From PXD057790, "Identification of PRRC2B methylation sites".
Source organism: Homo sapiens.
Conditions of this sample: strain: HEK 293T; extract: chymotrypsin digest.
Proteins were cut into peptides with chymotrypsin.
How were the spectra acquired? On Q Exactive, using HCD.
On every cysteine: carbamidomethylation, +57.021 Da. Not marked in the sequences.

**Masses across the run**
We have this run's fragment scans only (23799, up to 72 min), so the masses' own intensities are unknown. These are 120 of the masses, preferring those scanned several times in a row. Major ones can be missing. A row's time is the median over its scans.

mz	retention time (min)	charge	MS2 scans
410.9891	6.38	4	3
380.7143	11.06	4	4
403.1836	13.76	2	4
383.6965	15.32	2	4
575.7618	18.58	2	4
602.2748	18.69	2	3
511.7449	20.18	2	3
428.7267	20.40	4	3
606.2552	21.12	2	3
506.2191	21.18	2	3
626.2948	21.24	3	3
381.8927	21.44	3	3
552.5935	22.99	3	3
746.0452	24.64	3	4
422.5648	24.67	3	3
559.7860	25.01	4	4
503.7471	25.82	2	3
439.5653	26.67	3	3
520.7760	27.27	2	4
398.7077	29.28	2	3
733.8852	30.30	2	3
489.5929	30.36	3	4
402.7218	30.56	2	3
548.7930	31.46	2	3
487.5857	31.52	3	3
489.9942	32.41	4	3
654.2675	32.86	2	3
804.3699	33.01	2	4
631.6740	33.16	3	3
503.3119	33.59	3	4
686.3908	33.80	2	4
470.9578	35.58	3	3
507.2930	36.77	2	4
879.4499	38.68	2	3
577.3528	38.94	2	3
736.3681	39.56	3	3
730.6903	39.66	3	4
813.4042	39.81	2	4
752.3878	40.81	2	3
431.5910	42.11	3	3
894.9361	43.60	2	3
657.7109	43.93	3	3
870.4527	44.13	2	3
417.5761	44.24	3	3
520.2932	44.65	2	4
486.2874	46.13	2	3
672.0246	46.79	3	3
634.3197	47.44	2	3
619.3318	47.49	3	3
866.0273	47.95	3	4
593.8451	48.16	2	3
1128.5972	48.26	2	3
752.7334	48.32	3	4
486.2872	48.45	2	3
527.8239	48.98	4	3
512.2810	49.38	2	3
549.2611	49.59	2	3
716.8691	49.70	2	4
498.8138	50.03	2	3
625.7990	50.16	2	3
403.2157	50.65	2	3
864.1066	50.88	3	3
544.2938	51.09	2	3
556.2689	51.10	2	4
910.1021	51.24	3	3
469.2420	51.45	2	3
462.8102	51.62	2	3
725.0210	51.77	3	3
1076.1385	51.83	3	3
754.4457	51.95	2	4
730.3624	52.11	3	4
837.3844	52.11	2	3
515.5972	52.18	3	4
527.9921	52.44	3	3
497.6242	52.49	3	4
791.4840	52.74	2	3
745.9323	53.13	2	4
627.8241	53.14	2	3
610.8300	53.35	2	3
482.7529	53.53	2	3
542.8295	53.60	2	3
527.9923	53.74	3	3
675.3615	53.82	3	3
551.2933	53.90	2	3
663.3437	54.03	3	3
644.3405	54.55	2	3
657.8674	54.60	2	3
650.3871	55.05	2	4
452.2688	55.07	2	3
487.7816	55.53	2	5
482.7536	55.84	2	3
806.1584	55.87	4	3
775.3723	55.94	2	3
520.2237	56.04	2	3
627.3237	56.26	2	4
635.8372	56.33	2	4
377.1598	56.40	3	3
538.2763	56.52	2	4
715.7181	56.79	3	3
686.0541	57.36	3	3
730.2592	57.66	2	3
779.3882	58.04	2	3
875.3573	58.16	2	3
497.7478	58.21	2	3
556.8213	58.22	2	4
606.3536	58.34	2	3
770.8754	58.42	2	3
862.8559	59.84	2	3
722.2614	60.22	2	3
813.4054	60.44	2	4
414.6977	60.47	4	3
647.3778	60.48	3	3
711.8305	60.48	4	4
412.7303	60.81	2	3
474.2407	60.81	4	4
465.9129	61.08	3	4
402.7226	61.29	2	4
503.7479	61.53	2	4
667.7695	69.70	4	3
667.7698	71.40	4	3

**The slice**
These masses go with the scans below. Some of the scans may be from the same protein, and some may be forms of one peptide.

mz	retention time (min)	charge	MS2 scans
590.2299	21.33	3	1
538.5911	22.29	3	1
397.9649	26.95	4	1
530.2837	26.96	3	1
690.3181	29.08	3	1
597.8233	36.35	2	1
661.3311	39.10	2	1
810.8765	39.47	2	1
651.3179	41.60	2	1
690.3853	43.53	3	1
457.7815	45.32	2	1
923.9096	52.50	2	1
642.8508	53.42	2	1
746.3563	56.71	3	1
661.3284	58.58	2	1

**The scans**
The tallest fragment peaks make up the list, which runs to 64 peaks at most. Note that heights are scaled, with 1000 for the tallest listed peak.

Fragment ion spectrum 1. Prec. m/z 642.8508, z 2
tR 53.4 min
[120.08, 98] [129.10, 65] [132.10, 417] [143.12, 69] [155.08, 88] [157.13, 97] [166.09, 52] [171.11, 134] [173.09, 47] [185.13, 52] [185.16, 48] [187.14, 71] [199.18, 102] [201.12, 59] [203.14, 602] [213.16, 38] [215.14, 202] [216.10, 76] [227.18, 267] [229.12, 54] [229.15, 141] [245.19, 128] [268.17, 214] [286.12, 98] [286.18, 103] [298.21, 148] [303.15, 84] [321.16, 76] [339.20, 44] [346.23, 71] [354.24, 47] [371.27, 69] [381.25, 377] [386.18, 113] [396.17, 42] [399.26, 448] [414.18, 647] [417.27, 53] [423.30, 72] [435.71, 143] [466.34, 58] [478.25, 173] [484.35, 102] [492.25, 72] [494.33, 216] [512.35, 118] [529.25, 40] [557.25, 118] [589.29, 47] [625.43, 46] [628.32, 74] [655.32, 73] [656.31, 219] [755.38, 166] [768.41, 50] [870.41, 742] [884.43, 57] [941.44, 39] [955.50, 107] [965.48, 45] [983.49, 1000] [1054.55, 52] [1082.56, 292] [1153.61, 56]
Interpreted peaks: 132.10 y(1) | 203.14 y(2) | 216.10 b(2) | 557.25 b(5) | 656.31 b(6) | 755.38 b(7) | 870.41 b(8) | 435.71 b(8)(2+) | 983.49 b(9) | 492.25 b(9)(2+) | 1082.56 b(10) | 1153.61 b(11) | 185.13 y(2)-H2O | 965.48 b(9)-H2O | 529.25 a(5) | 628.32 a(6) | 955.50 a(9) | 143.12 internal VA-CO | 171.11 internal VA | 185.16 internal IV-CO | 201.12 internal DI-CO | 213.16 internal IV | 229.12 internal DI | 120.08 immonium F
Likeliest peptide: SQFGHVVDIVAL
Estimated probability: 99%
From: U2 small nuclear ribonucleoprotein B'' (SNRPB2, P08579)

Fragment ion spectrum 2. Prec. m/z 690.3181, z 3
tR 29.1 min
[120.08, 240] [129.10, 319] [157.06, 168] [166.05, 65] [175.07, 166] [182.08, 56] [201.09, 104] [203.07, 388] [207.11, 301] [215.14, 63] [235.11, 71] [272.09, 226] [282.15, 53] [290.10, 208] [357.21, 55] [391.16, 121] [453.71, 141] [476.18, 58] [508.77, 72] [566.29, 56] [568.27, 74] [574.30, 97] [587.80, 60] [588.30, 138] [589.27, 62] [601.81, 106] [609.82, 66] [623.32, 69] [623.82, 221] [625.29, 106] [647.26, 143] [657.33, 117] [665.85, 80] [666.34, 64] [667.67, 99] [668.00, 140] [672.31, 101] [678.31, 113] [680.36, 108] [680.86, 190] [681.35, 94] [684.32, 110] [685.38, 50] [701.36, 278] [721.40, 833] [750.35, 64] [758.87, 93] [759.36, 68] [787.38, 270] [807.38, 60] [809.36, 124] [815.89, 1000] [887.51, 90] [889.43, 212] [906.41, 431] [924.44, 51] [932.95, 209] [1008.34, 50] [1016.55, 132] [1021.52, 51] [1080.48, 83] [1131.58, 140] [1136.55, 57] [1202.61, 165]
Interpreted peaks: 887.51 y(8) | 1016.55 y(9) | 508.77 y(9)(2+) | 1131.58 y(10) | 566.29 y(10)(2+) | 1202.61 y(11) | 601.81 y(11)(2+) | 665.85 y(12)(2+) | 701.36 y(13)(2+) | 758.87 y(14)(2+) | 787.38 y(15)(2+) | 815.89 y(16)(2+) | 889.43 y(17)(2+) | 932.95 y(18)(2+) | 203.07 b(2) | 290.10 b(3) | 657.33 y(12)-NH3(2+) | 750.35 y(14)-NH3(2+) | 807.38 y(16)-NH3(2+) | 924.44 y(18)-NH3(2+) | 272.09 b(3)-H2O | 476.18 b(5)-H2O | 175.07 a(2) | 207.11 internal SF-CO | 235.11 internal SF | 120.08 immonium F
Likeliest peptide: SDSFGGDAQADEGQARKSQL as its M+2 isotope
Estimated probability: 99%
From: DNA replication licensing factor MCM5 (MCM5, P33992)

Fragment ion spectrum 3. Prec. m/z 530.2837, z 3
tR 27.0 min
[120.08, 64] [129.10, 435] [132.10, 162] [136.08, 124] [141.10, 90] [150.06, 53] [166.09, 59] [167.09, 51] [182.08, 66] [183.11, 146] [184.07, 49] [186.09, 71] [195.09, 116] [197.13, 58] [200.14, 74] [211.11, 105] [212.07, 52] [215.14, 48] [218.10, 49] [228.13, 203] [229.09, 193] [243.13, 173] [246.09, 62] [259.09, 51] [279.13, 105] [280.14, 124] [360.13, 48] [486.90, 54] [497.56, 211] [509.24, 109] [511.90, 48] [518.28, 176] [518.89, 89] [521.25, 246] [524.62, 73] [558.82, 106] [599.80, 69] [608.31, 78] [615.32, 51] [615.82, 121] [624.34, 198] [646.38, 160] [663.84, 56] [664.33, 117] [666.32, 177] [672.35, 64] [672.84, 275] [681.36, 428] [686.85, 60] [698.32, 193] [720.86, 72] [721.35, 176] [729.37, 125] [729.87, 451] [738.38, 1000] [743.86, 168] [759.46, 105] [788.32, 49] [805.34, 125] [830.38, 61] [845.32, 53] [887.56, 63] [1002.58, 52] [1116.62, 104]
Interpreted peaks: 132.10 y(1) | 518.28 y(4) | 646.38 y(5) | 759.46 y(6) | 887.56 y(7) | 1002.58 y(8) | 1116.62 y(9) | 558.82 y(9)(2+) | 624.34 y(10)(2+) | 681.36 y(11)(2+) | 738.38 y(12)(2+) | 228.13 b(2) | 830.38 b(7) | 729.37 b(12)(2+) | 243.13 y(2)-H2O | 615.82 y(10)-NH3(2+) | 672.35 y(11)-H2O(2+) | 672.84 y(11)-NH3(2+) | 729.87 y(12)-NH3(2+) | 211.11 b(2)-NH3 | 720.86 b(12)-NH3(2+) | 200.14 a(2) | 218.10 internal NM-CO | 229.09 internal NN | 246.09 internal NM | 259.09 internal EE | 360.13 internal NNM
Likeliest peptide: INNMNDKIKKEEL
Estimated probability: 99%
From: U2 small nuclear ribonucleoprotein B'' (SNRPB2, P08579)

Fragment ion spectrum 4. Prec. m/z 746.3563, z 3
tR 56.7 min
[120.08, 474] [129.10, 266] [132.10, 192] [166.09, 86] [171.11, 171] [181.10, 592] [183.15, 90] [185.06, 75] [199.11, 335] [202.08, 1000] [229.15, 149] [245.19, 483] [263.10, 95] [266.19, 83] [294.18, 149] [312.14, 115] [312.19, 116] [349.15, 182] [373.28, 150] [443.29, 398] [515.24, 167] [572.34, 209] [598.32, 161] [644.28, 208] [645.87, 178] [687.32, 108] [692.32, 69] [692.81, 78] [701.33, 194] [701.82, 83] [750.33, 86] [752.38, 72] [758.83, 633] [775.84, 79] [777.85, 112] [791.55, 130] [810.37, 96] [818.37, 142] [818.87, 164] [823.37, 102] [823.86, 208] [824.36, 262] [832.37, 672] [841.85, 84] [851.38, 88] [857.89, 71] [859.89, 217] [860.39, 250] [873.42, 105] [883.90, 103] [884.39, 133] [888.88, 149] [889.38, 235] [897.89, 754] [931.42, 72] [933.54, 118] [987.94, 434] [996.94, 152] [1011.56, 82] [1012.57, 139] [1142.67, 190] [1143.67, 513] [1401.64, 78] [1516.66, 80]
Interpreted peaks: 132.10 y(1) | 245.19 y(2) | 443.29 y(4) | 515.24 b(4) | 644.28 b(5) | 873.42 b(7) | 1401.64 b(12) | 701.33 b(12)(2+) | 1516.66 b(13) | 758.83 b(13)(2+) | 832.37 b(14)(2+) | 897.89 b(15)(2+) | 996.94 b(17)(2+) | 692.32 b(12)-H2O(2+) | 692.81 b(12)-NH3(2+) | 750.33 b(13)-NH3(2+) | 823.37 b(14)-H2O(2+) | 823.86 b(14)-NH3(2+) | 889.38 b(15)-NH3(2+) | 987.94 b(17)-H2O(2+) | 171.11 internal PT-CO | 181.10 internal PT-H2O | 199.11 internal PT | 263.10 internal DF | 294.18 internal PTI-H2O | 312.19 internal PTI | 120.08 immonium F
Likeliest peptide: GRWDETKGEDNIDFMPTIL
Estimated probability: 99%
From: DNA replication licensing factor MCM5 (MCM5, P33992)

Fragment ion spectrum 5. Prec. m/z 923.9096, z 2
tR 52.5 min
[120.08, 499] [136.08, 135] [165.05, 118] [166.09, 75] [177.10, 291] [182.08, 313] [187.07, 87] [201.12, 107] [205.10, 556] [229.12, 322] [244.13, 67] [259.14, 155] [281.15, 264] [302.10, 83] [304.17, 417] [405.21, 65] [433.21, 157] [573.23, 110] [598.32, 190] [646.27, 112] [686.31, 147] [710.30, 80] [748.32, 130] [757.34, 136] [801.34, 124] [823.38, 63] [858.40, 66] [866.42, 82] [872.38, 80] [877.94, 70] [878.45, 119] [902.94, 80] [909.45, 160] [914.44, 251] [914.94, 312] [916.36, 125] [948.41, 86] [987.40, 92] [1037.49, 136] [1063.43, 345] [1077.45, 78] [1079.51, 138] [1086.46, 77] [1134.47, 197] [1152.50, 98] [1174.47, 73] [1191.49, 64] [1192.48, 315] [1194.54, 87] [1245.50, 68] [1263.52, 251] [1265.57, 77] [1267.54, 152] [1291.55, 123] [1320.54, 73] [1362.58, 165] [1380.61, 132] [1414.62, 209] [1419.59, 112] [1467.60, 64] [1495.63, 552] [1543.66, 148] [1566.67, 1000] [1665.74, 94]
Interpreted peaks: 182.08 y(1) | 281.15 y(2) | 1037.49 y(9) | 1267.54 y(11) | 1414.62 y(12) | 1543.66 y(13) | 205.10 b(2) | 304.17 b(3) | 433.21 b(4) | 1079.51 b(9) | 1194.54 b(10) | 1265.57 b(11) | 1380.61 b(12) | 1495.63 b(13) | 748.32 b(13)(2+) | 1566.67 b(14) | 1665.74 b(15) | 177.10 a(2) | 405.21 a(4) | 187.07 internal DA | 201.12 internal VE-CO | 229.12 internal VE | 302.10 internal DAD | 120.08 immonium F | 136.08 immonium Y
Likeliest peptide: GFVEFDDLRDADDAVY
Estimated probability: 99%
From: Serine/arginine-rich splicing factor 4 (SRSF4, Q08170)

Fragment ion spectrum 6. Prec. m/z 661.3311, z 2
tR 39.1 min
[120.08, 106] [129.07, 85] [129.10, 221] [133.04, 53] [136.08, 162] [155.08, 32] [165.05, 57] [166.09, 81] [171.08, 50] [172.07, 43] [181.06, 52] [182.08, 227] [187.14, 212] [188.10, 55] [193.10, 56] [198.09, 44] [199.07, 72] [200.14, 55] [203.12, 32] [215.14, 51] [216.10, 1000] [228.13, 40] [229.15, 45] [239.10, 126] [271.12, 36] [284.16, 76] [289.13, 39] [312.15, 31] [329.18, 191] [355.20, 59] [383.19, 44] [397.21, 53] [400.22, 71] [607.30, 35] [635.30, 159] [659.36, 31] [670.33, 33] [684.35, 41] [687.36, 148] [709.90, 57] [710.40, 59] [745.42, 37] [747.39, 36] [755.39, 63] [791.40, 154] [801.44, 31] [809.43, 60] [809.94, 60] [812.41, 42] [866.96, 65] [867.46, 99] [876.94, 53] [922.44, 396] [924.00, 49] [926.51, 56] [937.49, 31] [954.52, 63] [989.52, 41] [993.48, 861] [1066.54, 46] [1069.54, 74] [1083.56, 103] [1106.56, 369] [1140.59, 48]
Interpreted peaks: 182.08 y(1) | 239.10 y(2) | 635.30 y(6) | 791.40 y(7) | 922.44 y(8) | 993.48 y(9) | 1106.56 y(10) | 216.10 b(2) | 329.18 b(3) | 400.22 b(4) | 687.36 b(6) | 954.52 b(9) | 1083.56 b(10) | 1140.59 b(11) | 198.09 b(2)-H2O | 199.07 b(2)-NH3 | 312.15 b(3)-NH3 | 383.19 b(4)-NH3 | 670.33 b(6)-NH3 | 937.49 b(9)-NH3 | 1066.54 b(10)-NH3 | 188.10 a(2) | 659.36 a(6) | 155.08 internal PG | 200.14 internal NI-CO | 228.13 internal NI | 397.21 internal PGLE | 136.08 immonium Y
Likeliest peptide: TNIAMRPGLEGY
Estimated probability: 99%
From: DNA replication licensing factor MCM5 (MCM5, P33992)

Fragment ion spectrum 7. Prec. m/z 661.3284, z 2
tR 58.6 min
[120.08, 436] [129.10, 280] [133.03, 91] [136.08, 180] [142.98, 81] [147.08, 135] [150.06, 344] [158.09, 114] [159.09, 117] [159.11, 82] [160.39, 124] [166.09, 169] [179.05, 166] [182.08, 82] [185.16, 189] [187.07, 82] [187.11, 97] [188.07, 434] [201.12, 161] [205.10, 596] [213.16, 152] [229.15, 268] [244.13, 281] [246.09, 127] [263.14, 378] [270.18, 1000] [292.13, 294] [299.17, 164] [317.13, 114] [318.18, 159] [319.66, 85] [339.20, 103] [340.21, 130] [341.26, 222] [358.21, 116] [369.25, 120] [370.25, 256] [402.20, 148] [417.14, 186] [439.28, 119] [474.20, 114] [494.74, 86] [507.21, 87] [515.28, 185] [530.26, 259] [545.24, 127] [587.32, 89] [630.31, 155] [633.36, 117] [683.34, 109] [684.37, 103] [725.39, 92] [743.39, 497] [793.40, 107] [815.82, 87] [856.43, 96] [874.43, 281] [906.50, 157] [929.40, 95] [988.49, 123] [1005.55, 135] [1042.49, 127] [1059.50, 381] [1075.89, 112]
Interpreted peaks: 150.06 y(1) | 263.14 y(2) | 402.20 b(4) | 515.28 b(5) | 630.31 b(6) | 743.39 b(7) | 874.43 b(8) | 494.74 b(9)(2+) | 1059.50 b(10) | 530.26 b(10)(2+) | 725.39 b(7)-H2O | 856.43 b(8)-H2O | 1042.49 b(10)-NH3 | 299.17 internal NAL | 317.13 internal MNA | 474.20 internal DLMN
Likeliest peptide: DSKAIDLMNALM
Estimated probability: 99%
From: Spermatid perinuclear RNA-binding protein (STRBP, Q96SI9)

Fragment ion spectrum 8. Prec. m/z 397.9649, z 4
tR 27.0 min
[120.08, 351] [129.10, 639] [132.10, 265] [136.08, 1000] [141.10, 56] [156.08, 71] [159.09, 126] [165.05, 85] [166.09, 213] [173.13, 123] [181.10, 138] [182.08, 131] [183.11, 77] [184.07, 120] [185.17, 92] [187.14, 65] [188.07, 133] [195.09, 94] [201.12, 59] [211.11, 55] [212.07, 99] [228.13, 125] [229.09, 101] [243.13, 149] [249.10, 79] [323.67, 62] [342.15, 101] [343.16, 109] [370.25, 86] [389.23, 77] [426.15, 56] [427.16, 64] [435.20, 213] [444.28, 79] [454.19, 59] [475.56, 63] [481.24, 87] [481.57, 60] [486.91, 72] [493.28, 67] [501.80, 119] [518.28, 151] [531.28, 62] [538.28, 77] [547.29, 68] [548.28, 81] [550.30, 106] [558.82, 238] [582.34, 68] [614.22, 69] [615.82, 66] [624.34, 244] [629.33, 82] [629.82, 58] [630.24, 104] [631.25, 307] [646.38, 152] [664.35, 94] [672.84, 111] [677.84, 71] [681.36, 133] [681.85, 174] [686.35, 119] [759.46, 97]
The same neutral mass as scan 3, in a different charge state and at about the same time. Recurring here: scan 3's b(2), y(1), y(4), y(5), y(6), y(9)(2+), y(10)(2+) and y(11)(2+).
Interpreted peaks: 132.10 y(1) | 518.28 y(4) | 646.38 y(5) | 759.46 y(6) | 444.28 y(7)(2+) | 501.80 y(8)(2+) | 558.82 y(9)(2+) | 624.34 y(10)(2+) | 681.36 y(11)(2+) | 228.13 b(2) | 243.13 y(2)-H2O | 493.28 y(8)-NH3(2+) | 550.30 y(9)-NH3(2+) | 615.82 y(10)-NH3(2+) | 672.84 y(11)-NH3(2+) | 211.11 b(2)-NH3 | 681.85 y(11)(2+)+i
Likeliest peptide: INNMNDKIKKEEL
Estimated probability: 99%
From: U2 small nuclear ribonucleoprotein B'' (SNRPB2, P08579)

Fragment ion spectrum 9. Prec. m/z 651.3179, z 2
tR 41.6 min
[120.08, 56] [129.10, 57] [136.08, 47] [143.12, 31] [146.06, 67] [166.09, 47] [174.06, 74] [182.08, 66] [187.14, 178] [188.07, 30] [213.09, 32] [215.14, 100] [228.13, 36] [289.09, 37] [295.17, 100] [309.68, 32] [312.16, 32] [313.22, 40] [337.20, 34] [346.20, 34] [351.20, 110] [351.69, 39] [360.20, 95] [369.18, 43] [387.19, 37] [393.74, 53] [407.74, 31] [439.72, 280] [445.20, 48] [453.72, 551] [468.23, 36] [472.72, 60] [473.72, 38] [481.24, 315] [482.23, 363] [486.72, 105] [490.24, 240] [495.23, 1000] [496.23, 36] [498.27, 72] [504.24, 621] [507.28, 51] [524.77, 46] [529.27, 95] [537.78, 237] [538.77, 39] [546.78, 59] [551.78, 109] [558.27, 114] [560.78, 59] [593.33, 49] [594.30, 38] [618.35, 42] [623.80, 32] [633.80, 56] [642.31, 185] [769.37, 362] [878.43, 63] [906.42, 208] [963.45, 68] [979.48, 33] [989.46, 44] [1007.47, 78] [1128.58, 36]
Interpreted peaks: 182.08 y(1) | 295.17 y(2) | 507.28 y(8)(2+) | 1128.58 y(9) | 174.06 b(1) | 289.09 b(2) | 558.27 b(4) | 769.37 b(6) | 906.42 b(7) | 453.72 b(7)(2+) | 1007.47 b(8) | 504.24 b(8)(2+) | 560.78 b(9)(2+) | 498.27 y(8)-H2O(2+) | 445.20 b(7)-NH3(2+) | 989.46 b(8)-H2O | 495.23 b(8)-H2O(2+) | 551.78 b(9)-H2O(2+) | 146.06 a(1) | 878.43 a(7) | 979.48 a(8) | 642.31 p-H2O(2+) | 187.14 internal TI-CO | 215.14 internal TI | 136.08 immonium Y
Likeliest peptide: [Acetyl]-MDIRPNHTIY
Estimated probability: 99%
From: U2 small nuclear ribonucleoprotein B'' (SNRPB2, P08579)

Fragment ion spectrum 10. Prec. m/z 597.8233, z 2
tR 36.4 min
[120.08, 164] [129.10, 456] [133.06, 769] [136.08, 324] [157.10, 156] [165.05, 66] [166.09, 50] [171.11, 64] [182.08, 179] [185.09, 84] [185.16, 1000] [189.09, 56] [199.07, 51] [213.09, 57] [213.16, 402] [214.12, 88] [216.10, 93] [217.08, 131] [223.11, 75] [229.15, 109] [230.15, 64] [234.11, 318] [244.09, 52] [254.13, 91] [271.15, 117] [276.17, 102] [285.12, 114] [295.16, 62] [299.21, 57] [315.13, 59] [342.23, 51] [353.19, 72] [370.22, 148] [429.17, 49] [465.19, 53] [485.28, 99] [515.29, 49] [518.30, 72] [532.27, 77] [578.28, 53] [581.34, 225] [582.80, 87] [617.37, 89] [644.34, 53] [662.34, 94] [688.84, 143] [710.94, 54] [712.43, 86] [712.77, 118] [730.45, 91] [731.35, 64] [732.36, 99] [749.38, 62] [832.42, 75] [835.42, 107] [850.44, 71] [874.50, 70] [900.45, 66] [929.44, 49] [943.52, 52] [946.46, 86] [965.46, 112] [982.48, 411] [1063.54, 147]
Interpreted peaks: 133.06 y(1) | 234.11 y(2) | 465.19 y(5) | 578.28 y(6) | 835.42 y(8) | 982.48 y(9) | 213.16 b(2) | 617.37 b(5) | 730.45 b(6) | 874.50 b(8) | 216.10 y(2)-H2O | 217.08 y(2)-NH3 | 965.46 y(9)-NH3 | 712.43 b(6)-H2O | 943.52 b(9)-H2O | 185.16 a(2) | 171.11 internal LG | 189.09 internal ST | 276.17 internal FK | 518.30 internal IFKE | 120.08 immonium F
Likeliest peptide: VIFKELGSSTN
Estimated probability: 99%
From: U2 small nuclear ribonucleoprotein B'' (SNRPB2, P08579)

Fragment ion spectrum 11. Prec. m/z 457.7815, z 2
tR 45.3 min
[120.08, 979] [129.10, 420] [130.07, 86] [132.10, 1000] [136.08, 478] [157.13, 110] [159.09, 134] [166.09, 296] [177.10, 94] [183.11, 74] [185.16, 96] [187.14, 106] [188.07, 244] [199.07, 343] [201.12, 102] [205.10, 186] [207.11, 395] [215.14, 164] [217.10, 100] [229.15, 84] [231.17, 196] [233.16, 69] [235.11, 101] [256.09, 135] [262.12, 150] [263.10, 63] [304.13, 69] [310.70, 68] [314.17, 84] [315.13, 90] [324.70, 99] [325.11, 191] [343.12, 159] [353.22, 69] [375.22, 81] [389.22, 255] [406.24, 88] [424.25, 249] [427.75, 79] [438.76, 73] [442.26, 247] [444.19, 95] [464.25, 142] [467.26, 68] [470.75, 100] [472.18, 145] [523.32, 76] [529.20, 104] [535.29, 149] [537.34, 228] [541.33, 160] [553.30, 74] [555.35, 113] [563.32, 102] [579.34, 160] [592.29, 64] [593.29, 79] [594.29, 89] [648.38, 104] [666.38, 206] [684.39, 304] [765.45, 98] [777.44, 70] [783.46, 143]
Interpreted peaks: 132.10 y(1) | 231.17 y(2) | 442.26 b(4) | 555.35 b(5) | 684.39 b(6) | 783.46 b(7) | 353.22 b(3)-H2O | 424.25 b(4)-H2O | 537.34 b(5)-H2O | 666.38 b(6)-H2O | 765.45 b(7)-H2O | 215.14 a(2) | 314.17 internal AIE
Likeliest peptide: ELKAIEVL
Estimated probability: 85%
From: NADH dehydrogenase [ubiquinone] 1 alpha subcomplex subunit 9, mitochondrial (NDUFA9, Q16795)

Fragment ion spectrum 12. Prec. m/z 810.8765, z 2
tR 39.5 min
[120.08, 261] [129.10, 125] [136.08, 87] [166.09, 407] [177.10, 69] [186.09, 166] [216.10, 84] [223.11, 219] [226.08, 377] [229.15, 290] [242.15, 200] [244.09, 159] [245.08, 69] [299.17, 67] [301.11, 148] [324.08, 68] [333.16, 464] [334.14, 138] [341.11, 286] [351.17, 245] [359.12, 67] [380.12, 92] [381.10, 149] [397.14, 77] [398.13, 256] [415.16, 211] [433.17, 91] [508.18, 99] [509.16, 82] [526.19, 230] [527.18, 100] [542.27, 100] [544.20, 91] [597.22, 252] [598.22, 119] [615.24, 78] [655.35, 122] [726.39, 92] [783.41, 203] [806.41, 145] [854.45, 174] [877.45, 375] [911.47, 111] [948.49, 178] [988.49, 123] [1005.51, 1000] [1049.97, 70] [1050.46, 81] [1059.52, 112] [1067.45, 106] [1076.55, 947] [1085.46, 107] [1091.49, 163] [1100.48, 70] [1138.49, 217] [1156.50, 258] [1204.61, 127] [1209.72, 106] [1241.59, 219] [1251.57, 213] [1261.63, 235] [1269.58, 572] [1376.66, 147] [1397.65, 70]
Interpreted peaks: 166.09 y(1) | 223.11 y(2) | 351.17 y(3) | 806.41 y(7) | 877.45 y(8) | 948.49 y(9) | 1005.51 y(10) | 1076.55 y(11) | 1204.61 y(12) | 1261.63 y(13) | 1376.66 y(14) | 244.09 b(2) | 359.12 b(3) | 544.20 b(5) | 615.24 b(6) | 1085.46 b(11) | 1156.50 b(12) | 1269.58 b(13) | 1397.65 b(14) | 333.16 y(3)-H2O | 334.14 y(3)-NH3 | 988.49 y(10)-NH3 | 1059.52 y(11)-NH3 | 226.08 b(2)-H2O | 341.11 b(3)-H2O | 398.13 b(4)-H2O | 526.19 b(5)-H2O | 527.18 b(5)-NH3 | 597.22 b(6)-H2O | 598.22 b(6)-NH3 | 1067.45 b(11)-H2O | 1138.49 b(12)-H2O | 1251.57 b(13)-H2O | 216.10 a(2) | 1241.59 a(13) | 186.09 internal GQ | 242.15 internal LQ | 299.17 internal LQG | 301.11 internal DGQ | 415.16 internal NDGQ | 120.08 immonium F
Likeliest peptide: ENDGQAGAARDALQGF as its M+1 isotope
Estimated probability: 99%
From: U2 small nuclear ribonucleoprotein B'' (SNRPB2, P08579)

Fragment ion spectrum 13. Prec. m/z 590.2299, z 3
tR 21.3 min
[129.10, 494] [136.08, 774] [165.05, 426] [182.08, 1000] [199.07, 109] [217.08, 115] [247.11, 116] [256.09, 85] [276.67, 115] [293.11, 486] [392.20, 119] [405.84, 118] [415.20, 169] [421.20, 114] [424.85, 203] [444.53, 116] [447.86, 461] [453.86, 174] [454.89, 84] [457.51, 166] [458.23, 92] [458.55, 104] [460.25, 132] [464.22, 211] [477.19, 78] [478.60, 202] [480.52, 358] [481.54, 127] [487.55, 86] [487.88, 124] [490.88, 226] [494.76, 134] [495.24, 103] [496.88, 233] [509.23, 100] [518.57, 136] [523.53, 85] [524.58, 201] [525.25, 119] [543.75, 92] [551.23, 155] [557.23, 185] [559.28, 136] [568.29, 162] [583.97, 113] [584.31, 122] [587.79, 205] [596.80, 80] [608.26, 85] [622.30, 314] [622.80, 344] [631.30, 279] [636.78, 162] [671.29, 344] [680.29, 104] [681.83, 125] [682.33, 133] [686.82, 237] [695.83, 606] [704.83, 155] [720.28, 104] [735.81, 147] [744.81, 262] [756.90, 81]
Interpreted peaks: no assignments
Likeliest peptide: unidentified

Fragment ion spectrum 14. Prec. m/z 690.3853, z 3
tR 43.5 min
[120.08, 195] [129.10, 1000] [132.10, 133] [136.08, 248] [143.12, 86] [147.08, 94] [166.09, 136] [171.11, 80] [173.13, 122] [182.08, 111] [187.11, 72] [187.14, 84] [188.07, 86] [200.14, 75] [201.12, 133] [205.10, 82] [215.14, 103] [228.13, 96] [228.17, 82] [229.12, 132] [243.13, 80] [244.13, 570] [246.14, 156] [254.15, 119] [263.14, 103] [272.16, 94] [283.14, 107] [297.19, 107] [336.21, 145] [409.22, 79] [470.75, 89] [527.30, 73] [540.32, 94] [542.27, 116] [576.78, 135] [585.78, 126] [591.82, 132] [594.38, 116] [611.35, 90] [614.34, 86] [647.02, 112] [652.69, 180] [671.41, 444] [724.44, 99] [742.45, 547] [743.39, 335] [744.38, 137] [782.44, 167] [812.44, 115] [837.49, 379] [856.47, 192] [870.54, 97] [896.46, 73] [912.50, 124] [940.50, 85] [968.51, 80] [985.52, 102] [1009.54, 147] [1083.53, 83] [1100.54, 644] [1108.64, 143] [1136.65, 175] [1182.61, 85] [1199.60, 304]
Interpreted peaks: 132.10 y(1) | 246.14 y(2) | 742.45 y(7) | 870.54 y(8) | 614.34 b(5) | 856.47 b(7) | 1100.54 b(9) | 1199.60 b(10) | 812.44 b(14)(2+) | 912.50 b(16)(2+) | 228.13 y(2)-H2O | 229.12 y(2)-NH3 | 254.15 internal LSA-H2O | 272.16 internal LSA | 297.19 internal KPA | 611.35 internal PAKTVN
Likeliest peptide: RWLSAEIEDVKPAKTVNI
Estimated probability: 98%
From: NADH dehydrogenase [ubiquinone] 1 alpha subcomplex subunit 9, mitochondrial (NDUFA9, Q16795)

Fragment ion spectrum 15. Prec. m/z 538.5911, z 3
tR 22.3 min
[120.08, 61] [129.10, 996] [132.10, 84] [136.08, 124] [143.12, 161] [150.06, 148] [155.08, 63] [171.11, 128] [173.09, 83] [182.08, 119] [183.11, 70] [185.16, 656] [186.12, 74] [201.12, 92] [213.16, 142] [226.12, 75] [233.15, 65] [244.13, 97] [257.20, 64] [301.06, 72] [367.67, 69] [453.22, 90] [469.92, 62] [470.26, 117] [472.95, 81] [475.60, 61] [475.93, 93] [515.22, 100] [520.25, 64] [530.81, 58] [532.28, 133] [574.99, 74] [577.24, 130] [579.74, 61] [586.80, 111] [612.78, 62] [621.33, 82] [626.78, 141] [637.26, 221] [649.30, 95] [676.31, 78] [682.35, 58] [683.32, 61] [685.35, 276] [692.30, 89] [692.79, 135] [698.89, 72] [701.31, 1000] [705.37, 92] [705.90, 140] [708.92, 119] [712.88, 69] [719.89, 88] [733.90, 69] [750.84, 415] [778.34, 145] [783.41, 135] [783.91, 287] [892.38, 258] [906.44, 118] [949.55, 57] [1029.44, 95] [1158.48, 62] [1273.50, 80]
Interpreted peaks: 150.06 y(1) | 520.25 y(4) | 649.30 y(5) | 778.34 y(6) | 892.38 y(7) | 1029.44 y(8) | 515.22 y(8)(2+) | 1158.48 y(9) | 579.74 y(9)(2+) | 1273.50 y(10) | 637.26 y(10)(2+) | 701.31 y(11)(2+) | 750.84 y(12)(2+) | 213.16 b(2) | 683.32 b(11)(2+) | 692.30 y(11)-H2O(2+) | 692.79 y(11)-NH3(2+) | 185.16 a(2) | 244.13 internal KD
Likeliest peptide: IVKDEHNEERDVM
Estimated probability: 99%
From: DNA replication licensing factor MCM5 (MCM5, P33992)

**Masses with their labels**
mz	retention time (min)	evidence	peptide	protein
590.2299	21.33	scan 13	unassigned	-
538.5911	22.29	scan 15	IVKDEHNEERDVM	MCM5
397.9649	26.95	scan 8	INNMNDKIKKEEL	SNRPB2
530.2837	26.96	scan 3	INNMNDKIKKEEL	SNRPB2
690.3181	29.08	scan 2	SDSFGGDAQADEGQARKSQL as its M+2 isotope	MCM5
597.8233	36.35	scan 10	VIFKELGSSTN	SNRPB2
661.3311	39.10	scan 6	TNIAMRPGLEGY	MCM5
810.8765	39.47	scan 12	ENDGQAGAARDALQGF as its M+1 isotope	SNRPB2
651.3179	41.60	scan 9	[Acetyl]-MDIRPNHTIY	SNRPB2
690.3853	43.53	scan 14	RWLSAEIEDVKPAKTVNI	NDUFA9
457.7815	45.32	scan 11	ELKAIEVL	NDUFA9
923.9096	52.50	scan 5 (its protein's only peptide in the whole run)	GFVEFDDLRDADDAVY	SRSF4 (rests on one peptide)
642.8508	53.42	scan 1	SQFGHVVDIVAL	SNRPB2
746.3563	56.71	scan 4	GRWDETKGEDNIDFMPTIL	MCM5
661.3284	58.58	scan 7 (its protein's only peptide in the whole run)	DSKAIDLMNALM	STRBP (rests on one peptide)

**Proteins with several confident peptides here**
- Scans 1, 3, 8, 9, 10 and 12: 5 peptides of U2 small nuclear ribonucleoprotein B'' (SNRPB2, P08579). These scans cover residues 1-23, 32-43, 54-64 and 195-210 of its 225 residues.
- Scans 2, 4, 6 and 15: 4 peptides of DNA replication licensing factor MCM5 (MCM5, P33992). These scans cover residues 12-31, 180-191, 493-511 and 519-531 of its 734 residues.
- Scans 11 and 14: 2 peptides of NADH dehydrogenase [ubiquinone] 1 alpha subcomplex subunit 9, mitochondrial (NDUFA9, Q16795). These scans cover residues 346-353 and 360-377 of its 377 residues.